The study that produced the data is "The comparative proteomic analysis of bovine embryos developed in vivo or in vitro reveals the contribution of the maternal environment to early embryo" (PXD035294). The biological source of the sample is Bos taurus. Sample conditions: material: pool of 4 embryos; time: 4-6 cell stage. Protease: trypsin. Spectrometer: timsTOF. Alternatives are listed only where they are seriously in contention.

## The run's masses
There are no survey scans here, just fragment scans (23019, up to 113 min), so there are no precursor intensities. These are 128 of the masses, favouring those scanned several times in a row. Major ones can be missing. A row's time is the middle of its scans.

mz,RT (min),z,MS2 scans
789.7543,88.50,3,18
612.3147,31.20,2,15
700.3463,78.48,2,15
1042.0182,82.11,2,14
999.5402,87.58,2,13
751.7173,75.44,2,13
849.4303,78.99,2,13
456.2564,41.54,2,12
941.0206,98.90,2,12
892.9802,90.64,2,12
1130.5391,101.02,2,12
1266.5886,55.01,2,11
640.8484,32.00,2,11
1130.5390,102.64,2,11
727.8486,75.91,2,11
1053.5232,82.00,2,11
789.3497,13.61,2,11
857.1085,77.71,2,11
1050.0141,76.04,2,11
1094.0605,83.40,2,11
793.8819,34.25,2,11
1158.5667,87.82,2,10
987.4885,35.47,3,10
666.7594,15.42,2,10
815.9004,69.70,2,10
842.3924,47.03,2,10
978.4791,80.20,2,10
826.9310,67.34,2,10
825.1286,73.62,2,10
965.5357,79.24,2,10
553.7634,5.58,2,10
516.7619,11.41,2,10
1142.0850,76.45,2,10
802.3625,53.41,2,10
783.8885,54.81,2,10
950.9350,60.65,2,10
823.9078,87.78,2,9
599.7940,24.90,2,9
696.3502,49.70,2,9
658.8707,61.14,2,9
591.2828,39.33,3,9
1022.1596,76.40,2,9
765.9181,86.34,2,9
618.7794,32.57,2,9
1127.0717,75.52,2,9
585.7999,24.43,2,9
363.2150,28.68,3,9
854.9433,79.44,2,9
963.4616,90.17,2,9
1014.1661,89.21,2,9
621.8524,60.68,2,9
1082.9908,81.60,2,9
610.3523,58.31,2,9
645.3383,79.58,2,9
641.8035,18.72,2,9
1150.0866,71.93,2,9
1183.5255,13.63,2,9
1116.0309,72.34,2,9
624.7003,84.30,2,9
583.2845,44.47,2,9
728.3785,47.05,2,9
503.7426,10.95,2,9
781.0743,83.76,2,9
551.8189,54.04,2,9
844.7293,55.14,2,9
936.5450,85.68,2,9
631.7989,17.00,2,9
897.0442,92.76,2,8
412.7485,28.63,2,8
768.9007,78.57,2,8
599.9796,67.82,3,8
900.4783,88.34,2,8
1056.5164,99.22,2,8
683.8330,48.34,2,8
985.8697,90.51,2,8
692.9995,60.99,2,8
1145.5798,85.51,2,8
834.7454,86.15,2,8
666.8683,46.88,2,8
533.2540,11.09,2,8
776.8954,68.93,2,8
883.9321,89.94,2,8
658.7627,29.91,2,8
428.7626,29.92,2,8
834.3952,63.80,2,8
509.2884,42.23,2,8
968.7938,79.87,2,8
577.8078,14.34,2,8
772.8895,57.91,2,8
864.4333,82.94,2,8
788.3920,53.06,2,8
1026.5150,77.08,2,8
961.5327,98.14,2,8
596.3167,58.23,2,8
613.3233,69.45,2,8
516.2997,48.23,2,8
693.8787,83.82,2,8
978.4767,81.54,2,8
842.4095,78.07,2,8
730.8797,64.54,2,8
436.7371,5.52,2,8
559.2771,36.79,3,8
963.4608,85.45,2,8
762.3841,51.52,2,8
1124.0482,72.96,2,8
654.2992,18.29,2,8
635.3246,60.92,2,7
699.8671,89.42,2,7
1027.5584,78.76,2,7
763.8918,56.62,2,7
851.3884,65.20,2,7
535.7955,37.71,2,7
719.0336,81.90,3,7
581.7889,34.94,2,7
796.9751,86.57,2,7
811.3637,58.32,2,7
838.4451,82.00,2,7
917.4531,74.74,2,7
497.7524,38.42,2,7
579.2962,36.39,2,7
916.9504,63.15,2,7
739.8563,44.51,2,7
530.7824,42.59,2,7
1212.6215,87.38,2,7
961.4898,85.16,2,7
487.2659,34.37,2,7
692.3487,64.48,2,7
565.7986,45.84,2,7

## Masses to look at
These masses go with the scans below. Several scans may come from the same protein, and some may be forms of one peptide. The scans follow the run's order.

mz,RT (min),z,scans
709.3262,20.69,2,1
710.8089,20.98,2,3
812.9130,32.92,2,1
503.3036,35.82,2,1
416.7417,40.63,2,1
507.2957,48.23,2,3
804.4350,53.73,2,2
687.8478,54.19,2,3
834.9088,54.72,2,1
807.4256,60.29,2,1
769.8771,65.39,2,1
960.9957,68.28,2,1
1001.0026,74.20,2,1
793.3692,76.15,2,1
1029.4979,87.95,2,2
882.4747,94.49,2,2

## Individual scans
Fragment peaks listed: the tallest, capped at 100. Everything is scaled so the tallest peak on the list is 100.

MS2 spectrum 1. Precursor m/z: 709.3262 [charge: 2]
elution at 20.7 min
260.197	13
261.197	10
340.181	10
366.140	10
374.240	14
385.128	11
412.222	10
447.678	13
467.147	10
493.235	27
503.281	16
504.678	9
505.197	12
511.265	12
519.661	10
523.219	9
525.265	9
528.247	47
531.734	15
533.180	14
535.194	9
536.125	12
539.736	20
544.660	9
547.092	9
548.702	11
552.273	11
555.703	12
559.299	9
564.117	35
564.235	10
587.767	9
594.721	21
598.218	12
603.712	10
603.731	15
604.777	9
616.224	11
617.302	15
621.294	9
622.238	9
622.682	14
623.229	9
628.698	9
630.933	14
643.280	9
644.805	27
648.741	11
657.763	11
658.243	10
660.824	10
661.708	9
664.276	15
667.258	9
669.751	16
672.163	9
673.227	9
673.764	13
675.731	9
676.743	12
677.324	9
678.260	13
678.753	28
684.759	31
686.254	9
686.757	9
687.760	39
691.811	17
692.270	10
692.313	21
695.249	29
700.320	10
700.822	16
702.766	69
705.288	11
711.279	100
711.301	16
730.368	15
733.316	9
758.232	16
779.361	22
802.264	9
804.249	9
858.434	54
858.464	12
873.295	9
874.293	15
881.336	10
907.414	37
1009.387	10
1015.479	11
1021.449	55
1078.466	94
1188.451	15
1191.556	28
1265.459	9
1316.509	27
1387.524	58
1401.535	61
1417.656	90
Best match: EPIGNQEM[+15.9949]ENLK
How sure: 99%
Interpreted peaks: 260.197: y2, 340.181: b3, 374.240: y3, 493.235: b5-H2O, 503.281: y4, 539.736: y9 2+, 587.767: y10-NH3 2+, 621.294: b6-H2O, 644.805: y11 2+, 700.320: parent-H2O 2+, 700.822: parent-NH3 2+, 779.361: y6, 907.414: y7, 1021.449: y8, 1078.466: y9, 1191.556: y10, 1417.656: parent

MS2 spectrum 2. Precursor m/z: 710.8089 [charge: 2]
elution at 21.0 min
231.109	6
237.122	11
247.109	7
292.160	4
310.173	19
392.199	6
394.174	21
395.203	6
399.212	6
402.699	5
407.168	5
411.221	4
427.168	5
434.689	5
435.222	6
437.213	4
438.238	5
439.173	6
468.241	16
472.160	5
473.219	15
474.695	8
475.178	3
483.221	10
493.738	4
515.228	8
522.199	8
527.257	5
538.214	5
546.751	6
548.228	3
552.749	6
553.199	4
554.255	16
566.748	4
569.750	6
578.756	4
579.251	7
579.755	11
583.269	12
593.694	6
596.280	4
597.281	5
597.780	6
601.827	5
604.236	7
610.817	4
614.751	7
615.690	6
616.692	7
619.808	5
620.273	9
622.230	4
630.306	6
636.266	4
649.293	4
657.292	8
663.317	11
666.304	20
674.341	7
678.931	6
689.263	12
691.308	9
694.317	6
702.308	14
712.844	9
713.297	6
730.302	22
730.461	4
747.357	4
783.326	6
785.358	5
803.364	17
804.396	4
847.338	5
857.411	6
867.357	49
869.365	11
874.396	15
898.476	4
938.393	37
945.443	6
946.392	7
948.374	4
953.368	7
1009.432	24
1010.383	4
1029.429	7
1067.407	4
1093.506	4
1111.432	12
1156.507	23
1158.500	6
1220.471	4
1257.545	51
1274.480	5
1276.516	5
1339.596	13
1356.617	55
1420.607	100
Best match: YTFAAHM[+15.9949]DGTYK
How sure: 99%
Interpreted peaks: 237.122: a2, 247.109: b2-H2O, 310.173: y2, 394.174: b3-H2O, 411.221: y3, 468.241: y4, 483.221: b4, 546.751: y10-CH4SO 2+, 554.255: b5, 569.750: y10-H2O 2+, 578.756: y10 2+, 583.269: y5, 620.273: y11-H2O 2+, 663.317: a6, 666.304: y6-CH4SO, 691.308: b6, 730.302: y6, 803.364: y7-CH4SO, 867.357: y7, 874.396: y8-CH4SO, 938.393: y8, 946.392: b9-CH4SO, 953.368: b8, 1009.432: y9, 1010.383: b9, 1111.432: b10, 1156.507: y10, 1257.545: y11, 1274.480: b11, 1420.607: parent

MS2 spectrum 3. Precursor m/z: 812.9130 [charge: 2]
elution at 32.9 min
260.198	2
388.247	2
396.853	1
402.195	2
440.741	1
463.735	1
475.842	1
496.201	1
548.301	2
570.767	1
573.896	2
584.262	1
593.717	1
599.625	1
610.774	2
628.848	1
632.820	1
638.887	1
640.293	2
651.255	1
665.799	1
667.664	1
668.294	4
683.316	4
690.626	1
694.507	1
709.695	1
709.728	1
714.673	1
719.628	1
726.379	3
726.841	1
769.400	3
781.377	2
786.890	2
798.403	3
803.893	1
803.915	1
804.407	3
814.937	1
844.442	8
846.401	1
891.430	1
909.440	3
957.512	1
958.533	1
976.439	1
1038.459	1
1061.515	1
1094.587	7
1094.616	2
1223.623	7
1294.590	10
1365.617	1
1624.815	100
Best match: SSQVEHLQQEAGALK
How sure: 99%
Interpreted peaks: 260.198: y2, 388.247: y4, 402.195: b4, 610.774: b11-NH3 2+, 651.255: b6-NH3, 668.294: b6, 683.316: b13 2+, 769.400: y14 2+, 781.377: b7, 803.915: parent-H2O 2+, 804.407: parent-NH3 2+, 844.442: y8, 891.430: b8-H2O, 909.440: b8, 957.512: y9, 1094.587: y10, 1223.623: y11, 1294.590: b12, 1365.617: b13, 1624.815: parent

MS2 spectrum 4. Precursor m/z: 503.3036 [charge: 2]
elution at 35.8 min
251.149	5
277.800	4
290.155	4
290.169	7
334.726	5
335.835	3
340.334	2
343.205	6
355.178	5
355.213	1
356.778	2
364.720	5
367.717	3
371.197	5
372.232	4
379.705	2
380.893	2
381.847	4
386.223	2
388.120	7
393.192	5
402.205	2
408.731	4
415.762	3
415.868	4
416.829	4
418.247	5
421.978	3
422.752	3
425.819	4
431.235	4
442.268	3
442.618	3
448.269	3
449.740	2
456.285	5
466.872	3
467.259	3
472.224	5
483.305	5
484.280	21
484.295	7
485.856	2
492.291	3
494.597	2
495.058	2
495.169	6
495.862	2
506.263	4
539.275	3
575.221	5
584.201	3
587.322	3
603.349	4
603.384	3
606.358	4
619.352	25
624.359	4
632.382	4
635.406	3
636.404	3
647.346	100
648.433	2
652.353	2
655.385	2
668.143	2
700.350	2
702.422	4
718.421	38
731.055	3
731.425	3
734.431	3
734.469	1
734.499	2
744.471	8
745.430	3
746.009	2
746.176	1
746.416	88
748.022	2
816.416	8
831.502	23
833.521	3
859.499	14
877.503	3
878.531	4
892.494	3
Best match: DRVLYVLK
How sure: 98%
Interpreted peaks: 343.205: a3, 371.197: b3, 467.259: b4-NH3, 484.295: b4, 619.352: a5, 635.406: y5, 647.346: b5, 718.421: a6, 734.469: y6, 746.416: b6, 831.502: a7, 859.499: b7

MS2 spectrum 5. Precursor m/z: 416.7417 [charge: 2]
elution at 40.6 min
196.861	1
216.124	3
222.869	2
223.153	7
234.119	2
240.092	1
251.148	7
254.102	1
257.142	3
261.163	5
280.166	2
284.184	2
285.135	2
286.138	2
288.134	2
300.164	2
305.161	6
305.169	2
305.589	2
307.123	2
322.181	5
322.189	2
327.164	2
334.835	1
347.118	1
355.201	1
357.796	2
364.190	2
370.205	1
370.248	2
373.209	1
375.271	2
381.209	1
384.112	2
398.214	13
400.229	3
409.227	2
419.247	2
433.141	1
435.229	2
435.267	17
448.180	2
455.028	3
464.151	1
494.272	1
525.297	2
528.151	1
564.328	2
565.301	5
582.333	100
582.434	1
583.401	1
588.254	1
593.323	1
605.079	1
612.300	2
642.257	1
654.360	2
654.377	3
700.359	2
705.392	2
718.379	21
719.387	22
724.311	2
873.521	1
Best match: LHAPPAAR
How sure: 90%
Interpreted peaks: 223.153: a2, 251.148: b2, 300.164: y3-NH3, 322.189: b3, 419.247: b4, 494.272: y5-NH3, 565.301: y6-NH3, 582.333: y6, 719.387: y7

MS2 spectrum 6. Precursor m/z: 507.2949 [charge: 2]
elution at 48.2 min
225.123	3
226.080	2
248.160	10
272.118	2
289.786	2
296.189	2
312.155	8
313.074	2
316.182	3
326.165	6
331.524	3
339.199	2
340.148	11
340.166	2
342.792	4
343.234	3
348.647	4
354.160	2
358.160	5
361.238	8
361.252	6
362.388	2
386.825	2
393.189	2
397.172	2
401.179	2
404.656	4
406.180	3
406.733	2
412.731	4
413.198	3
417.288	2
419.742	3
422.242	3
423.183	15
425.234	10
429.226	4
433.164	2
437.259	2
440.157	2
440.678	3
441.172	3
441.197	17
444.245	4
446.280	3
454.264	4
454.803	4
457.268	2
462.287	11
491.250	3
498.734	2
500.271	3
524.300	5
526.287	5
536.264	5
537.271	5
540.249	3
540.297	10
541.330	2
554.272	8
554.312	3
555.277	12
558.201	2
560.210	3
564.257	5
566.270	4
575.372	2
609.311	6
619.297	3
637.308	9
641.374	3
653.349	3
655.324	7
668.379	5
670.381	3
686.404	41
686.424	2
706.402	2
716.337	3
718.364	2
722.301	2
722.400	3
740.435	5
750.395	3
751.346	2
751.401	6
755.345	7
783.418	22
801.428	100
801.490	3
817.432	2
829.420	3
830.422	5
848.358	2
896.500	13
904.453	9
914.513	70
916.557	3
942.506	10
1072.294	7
Best match: no confident match

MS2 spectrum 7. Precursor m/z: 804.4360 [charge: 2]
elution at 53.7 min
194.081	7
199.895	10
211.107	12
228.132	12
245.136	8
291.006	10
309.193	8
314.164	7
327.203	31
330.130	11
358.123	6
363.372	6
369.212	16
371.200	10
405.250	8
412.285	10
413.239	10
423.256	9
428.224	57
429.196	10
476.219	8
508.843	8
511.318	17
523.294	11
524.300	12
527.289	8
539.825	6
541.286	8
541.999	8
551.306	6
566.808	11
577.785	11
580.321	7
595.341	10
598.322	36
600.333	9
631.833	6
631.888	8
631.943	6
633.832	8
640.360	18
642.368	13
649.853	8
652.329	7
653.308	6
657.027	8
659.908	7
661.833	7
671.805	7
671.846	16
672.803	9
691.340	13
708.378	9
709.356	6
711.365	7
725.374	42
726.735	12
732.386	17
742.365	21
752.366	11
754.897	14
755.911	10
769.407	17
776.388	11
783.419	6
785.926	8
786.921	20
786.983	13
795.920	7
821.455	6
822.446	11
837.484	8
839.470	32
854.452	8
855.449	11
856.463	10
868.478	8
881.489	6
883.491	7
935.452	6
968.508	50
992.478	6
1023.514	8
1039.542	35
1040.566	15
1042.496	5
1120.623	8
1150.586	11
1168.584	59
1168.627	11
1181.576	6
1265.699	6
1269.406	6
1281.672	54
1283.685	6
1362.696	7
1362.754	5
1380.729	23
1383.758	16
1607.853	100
Best match: VQVLEAELQAVGHSK
How sure: 99%
Interpreted peaks: 211.107: b2-NH3, 228.132: b2, 309.193: b3-H2O, 327.203: b3, 371.200: y3, 423.256: b4-NH3, 428.224: y4, 527.289: y5, 551.306: b5-H2O, 580.321: y6-H2O, 598.322: y6, 640.360: b6, 708.378: y7-H2O, 709.356: y7-NH3, 752.366: b7-NH3, 754.897: y14 2+, 769.407: b7, 795.920: parent-NH3 2+, 821.455: y8-H2O, 822.446: y8-NH3, 839.470: y8, 968.508: y9, 1039.542: y10, 1150.586: y11-H2O, 1168.584: y11, 1281.672: y12, 1380.729: y13, 1607.853: parent

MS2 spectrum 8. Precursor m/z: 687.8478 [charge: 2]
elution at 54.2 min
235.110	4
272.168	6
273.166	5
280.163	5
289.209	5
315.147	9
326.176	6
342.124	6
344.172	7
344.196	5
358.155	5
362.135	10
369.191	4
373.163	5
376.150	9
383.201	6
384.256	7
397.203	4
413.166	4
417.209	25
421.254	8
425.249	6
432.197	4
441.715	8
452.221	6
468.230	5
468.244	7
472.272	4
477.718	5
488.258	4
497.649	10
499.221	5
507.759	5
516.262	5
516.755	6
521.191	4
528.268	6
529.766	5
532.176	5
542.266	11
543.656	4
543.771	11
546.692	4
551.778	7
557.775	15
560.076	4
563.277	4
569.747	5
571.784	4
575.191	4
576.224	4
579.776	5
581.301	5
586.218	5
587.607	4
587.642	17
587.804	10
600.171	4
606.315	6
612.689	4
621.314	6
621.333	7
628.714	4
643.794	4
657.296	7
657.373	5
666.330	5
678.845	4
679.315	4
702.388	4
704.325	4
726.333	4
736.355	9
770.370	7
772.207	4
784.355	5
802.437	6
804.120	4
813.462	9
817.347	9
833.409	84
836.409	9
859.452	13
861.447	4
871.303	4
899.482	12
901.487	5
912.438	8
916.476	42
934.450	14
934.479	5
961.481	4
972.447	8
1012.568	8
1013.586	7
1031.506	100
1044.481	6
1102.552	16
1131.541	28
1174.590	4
Best match: ELTPTPDEAVFR
How sure: 99%
Interpreted peaks: 326.176: b3-H2O, 397.203: int TPTP, 413.166: int PDEA, 417.209: y7 2+, 421.254: y3, 516.262: y9 2+, 557.775: y10-H2O 2+, 621.314: b6-H2O, 621.333: y5, 678.845: parent-H2O 2+, 736.355: y6, 833.409: y7, 934.450: y8, 1031.506: y9

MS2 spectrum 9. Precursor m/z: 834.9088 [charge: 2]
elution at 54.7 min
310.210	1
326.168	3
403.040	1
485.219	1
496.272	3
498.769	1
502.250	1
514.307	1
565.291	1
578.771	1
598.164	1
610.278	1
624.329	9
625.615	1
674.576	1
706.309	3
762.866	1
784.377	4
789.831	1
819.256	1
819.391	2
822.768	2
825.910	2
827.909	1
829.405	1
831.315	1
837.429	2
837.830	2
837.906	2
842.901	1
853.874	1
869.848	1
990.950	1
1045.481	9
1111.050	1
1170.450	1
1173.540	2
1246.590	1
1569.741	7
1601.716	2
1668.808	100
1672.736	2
Best match: VPVEAQPELGSWGDGK
How sure: 90%
Interpreted peaks: 326.168: int PVE, 496.272: b5, 624.329: b6, 706.309: y7, 819.391: y8, 1045.481: y10, 1173.540: y11, 1569.741: y15, 1668.808: parent

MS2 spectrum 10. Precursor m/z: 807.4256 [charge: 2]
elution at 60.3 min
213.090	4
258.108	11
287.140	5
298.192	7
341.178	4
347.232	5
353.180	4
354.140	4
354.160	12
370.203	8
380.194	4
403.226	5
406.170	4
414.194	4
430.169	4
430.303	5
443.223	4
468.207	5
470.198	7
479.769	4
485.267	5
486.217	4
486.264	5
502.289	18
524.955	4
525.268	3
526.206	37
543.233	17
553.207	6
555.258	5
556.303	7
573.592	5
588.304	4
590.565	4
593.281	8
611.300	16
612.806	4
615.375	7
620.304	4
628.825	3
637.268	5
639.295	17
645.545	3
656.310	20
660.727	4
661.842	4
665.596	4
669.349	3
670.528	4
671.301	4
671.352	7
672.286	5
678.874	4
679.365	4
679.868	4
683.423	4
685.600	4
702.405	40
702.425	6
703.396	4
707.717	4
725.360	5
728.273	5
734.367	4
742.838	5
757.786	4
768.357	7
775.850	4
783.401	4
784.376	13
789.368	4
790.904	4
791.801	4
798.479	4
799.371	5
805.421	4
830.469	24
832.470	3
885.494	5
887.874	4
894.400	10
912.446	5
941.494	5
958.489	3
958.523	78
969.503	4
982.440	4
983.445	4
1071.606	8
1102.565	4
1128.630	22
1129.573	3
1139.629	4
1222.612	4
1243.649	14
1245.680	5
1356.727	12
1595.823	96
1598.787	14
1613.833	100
Best match: QELDGIQQSLQNIK
How sure: 99%
Interpreted peaks: 258.108: b2, 353.180: b3-H2O, 354.160: b3-NH3, 370.203: int IQQ, 414.194: int DGIQ, 443.223: int SLQN, 468.207: b4-H2O, 479.769: y8 2+, 485.267: y4-NH3, 486.217: b4, 502.289: y4, 526.206: b5-NH3, 543.233: b5, 556.303: y10-NH3 2+, 615.375: y5, 639.295: b6-NH3, 656.310: b6, 678.874: y12 2+, 702.405: y6, 784.376: b7, 830.469: y7, 912.446: b8, 941.494: y8-NH3, 958.523: y8, 982.440: b9-NH3, 983.445: b9-NH3 isotope, 1071.606: y9, 1128.630: y10, 1222.612: b11-H2O, 1243.649: y11, 1356.727: y12, 1613.833: parent

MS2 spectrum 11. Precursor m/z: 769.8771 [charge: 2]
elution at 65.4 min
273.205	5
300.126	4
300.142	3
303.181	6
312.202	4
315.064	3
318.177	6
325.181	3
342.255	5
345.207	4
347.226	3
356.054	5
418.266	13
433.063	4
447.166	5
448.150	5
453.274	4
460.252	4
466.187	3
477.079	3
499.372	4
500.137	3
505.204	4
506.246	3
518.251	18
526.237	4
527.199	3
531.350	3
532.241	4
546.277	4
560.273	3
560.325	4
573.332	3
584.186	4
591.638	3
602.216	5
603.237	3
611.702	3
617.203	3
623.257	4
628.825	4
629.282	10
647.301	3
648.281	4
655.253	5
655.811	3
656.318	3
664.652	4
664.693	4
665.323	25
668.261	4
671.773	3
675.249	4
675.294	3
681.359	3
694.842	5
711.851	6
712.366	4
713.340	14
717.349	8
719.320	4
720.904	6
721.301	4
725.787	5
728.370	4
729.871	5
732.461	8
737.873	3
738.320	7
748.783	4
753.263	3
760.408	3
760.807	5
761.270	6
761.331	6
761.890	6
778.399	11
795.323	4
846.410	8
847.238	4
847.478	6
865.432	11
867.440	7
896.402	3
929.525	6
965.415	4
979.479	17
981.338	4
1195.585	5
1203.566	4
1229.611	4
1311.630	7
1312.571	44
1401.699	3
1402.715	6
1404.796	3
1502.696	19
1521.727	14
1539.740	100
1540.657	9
Best match: LIGEM[+15.9949]NSLFDEVR
How sure: 99%
Interpreted peaks: 448.150: int GEM[+15.9949]N, 518.251: y4, 560.273: b5, 647.301: y5-H2O, 648.281: y11-NH3 2+, 665.323: y5, 713.340: y12 2+, 737.873: parent-CH4SO 2+, 760.408: y6-H2O, 761.331: b7, 778.399: y6, 865.432: y7, 979.479: y8, 1312.571: y11
Looks chimeric with: NLNSDM[+15.9949]DSILASLK (2+), giving 347.226: y3, 418.266: y4, 531.350: y5, 1195.585: y11

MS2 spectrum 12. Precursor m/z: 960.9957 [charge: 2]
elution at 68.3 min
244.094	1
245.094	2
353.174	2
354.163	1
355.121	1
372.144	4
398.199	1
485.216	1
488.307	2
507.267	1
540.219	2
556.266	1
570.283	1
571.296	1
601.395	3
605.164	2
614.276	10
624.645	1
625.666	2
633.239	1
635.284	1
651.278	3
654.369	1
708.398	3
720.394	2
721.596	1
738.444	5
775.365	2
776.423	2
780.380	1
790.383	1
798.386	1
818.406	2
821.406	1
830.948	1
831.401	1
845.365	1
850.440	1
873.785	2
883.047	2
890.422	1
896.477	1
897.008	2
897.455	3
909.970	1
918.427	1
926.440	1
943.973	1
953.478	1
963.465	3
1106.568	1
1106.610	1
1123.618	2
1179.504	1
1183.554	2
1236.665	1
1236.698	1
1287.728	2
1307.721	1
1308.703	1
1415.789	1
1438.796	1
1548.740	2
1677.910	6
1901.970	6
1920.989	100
Best match: DQQLEALQQEHLDLLK
How sure: 99%
Interpreted peaks: 244.094: b2, 355.121: b3-NH3, 372.144: b3, 488.307: y4, 601.395: y5, 614.276: b5, 654.369: y11 2+, 738.444: y6, 780.380: b7-H2O, 798.386: b7, 830.948: y14-NH3 2+, 831.401: b14 2+, 926.440: b8, 1106.568: y9-NH3, 1123.618: y9, 1183.554: b10, 1236.698: y10, 1307.721: y11, 1548.740: b13, 1677.910: y14, 1920.989: parent

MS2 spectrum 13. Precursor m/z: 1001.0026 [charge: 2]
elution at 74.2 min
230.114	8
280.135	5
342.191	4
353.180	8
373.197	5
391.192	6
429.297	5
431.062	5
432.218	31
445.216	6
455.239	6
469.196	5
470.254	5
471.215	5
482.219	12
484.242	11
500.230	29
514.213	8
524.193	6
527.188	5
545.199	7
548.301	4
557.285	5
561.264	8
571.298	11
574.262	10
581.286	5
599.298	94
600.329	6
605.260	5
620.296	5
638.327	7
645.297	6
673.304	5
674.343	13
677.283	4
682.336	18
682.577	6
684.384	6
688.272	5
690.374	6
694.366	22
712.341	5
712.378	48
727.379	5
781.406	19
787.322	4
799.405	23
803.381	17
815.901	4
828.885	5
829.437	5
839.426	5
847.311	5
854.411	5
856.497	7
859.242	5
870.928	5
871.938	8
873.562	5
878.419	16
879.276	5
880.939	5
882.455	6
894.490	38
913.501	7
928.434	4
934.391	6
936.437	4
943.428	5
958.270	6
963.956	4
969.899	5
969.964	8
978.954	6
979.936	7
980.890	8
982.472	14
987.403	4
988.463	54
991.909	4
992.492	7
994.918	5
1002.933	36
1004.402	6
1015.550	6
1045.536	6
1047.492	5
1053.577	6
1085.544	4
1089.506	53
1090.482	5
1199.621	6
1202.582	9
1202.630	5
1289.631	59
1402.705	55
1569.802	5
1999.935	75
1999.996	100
Best match: ELQEVISLTGQELEEQR
How sure: 99%
Interpreted peaks: 353.180: b3-H2O, 432.218: y3, 470.254: int LQEV, 482.219: b4-H2O, 500.230: b4, 561.264: y4, 581.286: b5-H2O, 599.298: b5, 674.343: y5, 684.384: a6, 694.366: b6-H2O, 712.378: b6, 781.406: b7-H2O, 799.405: b7, 803.381: y6, 815.901: y14 2+, 870.928: y15-H2O 2+, 894.490: b8-H2O, 988.463: y8, 992.492: parent-NH3 2+, 1089.506: y9, 1202.582: y10, 1289.631: y11, 1402.705: y12, 1569.802: b14

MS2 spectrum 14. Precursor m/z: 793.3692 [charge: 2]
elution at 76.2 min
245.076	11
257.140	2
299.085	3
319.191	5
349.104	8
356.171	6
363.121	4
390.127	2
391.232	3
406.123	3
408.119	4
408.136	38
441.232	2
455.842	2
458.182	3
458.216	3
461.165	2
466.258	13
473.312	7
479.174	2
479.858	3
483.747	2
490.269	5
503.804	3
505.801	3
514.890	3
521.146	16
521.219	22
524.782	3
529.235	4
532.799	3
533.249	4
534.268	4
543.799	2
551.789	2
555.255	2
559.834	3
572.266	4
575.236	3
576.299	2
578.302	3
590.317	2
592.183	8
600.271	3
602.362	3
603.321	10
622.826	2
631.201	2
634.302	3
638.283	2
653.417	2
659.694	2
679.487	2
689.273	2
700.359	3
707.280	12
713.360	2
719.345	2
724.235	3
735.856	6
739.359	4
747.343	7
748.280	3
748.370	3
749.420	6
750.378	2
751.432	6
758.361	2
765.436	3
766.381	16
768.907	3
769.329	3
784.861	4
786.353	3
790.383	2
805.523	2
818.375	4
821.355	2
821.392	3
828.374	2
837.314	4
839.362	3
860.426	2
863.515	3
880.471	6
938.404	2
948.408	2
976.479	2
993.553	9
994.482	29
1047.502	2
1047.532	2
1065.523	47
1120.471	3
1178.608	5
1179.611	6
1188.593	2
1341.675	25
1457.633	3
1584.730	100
Best match: DEYLADLYHFATK
How sure: 90%
Interpreted peaks: 245.076: b2, 319.191: y3, 390.127: b3-H2O, 408.136: b3, 466.258: y4, 521.219: b4, 529.235: int DLYH, 603.321: y5, 689.273: b6-H2O, 707.280: b6, 735.856: y12 2+, 748.370: y6-H2O, 766.381: y6, 784.861: parent-NH3 2+, 976.479: y8-H2O, 994.482: y8, 1047.532: y9-H2O, 1065.523: y9, 1120.471: b9, 1178.608: y10, 1179.611: y10 isotope, 1341.675: y11

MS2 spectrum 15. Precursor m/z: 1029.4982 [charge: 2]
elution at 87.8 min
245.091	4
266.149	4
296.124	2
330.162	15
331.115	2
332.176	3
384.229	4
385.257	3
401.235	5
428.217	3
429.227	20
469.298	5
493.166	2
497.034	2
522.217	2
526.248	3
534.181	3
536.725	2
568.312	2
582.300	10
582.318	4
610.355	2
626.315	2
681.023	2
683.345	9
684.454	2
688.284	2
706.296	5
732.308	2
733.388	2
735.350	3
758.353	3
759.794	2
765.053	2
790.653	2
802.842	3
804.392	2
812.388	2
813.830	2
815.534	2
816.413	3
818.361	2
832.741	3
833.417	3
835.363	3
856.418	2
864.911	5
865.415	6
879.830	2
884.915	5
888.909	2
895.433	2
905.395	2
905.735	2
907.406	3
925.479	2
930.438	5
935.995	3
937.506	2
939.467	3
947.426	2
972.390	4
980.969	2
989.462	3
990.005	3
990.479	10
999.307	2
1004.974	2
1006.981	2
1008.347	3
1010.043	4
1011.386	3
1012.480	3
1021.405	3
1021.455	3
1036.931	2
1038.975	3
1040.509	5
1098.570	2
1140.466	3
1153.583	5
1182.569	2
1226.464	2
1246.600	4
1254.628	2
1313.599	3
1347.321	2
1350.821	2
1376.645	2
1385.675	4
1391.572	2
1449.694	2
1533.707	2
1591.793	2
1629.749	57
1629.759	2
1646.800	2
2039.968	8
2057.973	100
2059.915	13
Best match: TVEVPM[+15.9949]MTLDLETPYFR
How sure: 90%
Other candidates: TVEVPMM[+15.9949]TLDLETPYFR (prob. 10%)
The peaks do not settle the modification site.
Interpreted peaks, taking the likeliest candidate: 330.162: b3, 401.235: a4, 429.227: b4, 582.300: y4, 683.345: y5, 758.353: y12-NH3 2+, 812.388: y6, 856.418: y14-NH3 2+, 864.911: y14 2+, 865.415: y14 2+ isotope, 905.395: b8, 925.479: y7, 1040.509: y8, 1153.583: y9, 1246.600: b11, 1254.628: y10, 1385.675: y11, 1629.759: y13, 2057.973: parent

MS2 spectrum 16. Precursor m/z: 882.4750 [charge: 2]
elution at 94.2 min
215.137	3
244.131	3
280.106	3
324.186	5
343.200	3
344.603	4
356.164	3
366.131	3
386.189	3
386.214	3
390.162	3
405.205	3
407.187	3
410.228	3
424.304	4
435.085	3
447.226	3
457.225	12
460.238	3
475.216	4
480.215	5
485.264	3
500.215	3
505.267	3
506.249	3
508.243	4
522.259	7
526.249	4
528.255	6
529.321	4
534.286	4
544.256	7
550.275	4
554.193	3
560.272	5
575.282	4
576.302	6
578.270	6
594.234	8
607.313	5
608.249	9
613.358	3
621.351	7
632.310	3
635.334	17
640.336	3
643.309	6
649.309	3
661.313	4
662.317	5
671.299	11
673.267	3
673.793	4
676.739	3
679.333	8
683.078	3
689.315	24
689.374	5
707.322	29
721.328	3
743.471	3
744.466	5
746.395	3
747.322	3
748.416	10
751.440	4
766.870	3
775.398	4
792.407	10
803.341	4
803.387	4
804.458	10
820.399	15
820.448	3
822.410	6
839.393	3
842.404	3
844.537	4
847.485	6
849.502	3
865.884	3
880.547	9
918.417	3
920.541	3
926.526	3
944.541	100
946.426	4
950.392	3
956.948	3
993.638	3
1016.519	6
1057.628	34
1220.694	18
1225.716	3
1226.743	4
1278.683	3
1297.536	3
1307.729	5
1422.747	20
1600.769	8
Best match: EIVDSYLPVILDM[+15.9949]IK
How sure: 99%
Interpreted peaks: 215.137: a2, 324.186: b3-H2O, 457.225: b4, 522.259: y4, 526.249: b5-H2O, 529.321: y9 2+, 544.256: b5, 635.334: y5, 689.315: b6-H2O, 707.322: b6, 748.416: y6, 792.407: a7, 820.399: b7, 847.485: y7, 880.547: y8-CH4SO, 926.526: y8-H2O, 944.541: y8, 1016.519: b9, 1057.628: y9, 1220.694: y10, 1307.729: y11, 1422.747: y12

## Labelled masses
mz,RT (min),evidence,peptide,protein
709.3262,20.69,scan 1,EPIGNQEM[+15.9949]ENLK,GOLGA3
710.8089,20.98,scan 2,YTFAAHM[+15.9949]DGTYK,TMED2
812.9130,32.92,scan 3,SSQVEHLQQEAGALK,GOLGA3
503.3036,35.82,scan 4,DRVLYVLK,NDUFAB1
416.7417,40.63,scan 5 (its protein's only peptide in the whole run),LHAPPAAR,PTCRA (rests on one peptide)
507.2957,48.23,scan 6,unknown,-
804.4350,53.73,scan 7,VQVLEAELQAVGHSK,GOLGA3
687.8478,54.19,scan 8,ELTPTPDEAVFR,CPXM1
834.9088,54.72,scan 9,VPVEAQPELGSWGDGK,STX18
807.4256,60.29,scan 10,QELDGIQQSLQNIK,GOLGA3
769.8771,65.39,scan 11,LIGEM[+15.9949]NSLFDEVR,STX18
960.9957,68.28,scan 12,DQQLEALQQEHLDLLK,GOLGA3
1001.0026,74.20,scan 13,ELQEVISLTGQELEEQR,GOLGA3
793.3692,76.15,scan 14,DEYLADLYHFATK,SH3BP1
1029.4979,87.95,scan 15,TVEVPM[+15.9949]MTLDLETPYFR (site uncertain),SERPINA3-1 (or a close relative)
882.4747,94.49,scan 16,EIVDSYLPVILDM[+15.9949]IK,PSAP

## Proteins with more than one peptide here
- Scans 1, 3, 7, 10, 12 and 13: 6 peptides of Golgin A3 (GOLGA3, A0AAA9SFD3). These scans cover residues 698-713, 810-824, 1033-1047, 1053-1069, 1268-1279 and 1305-1318 of its 1496 residues.
- Scans 9 and 11: 2 peptides of Syntaxin-18 (STX18, A5PJR7). These scans cover residues 207-222 and 242-254 of its 335 residues.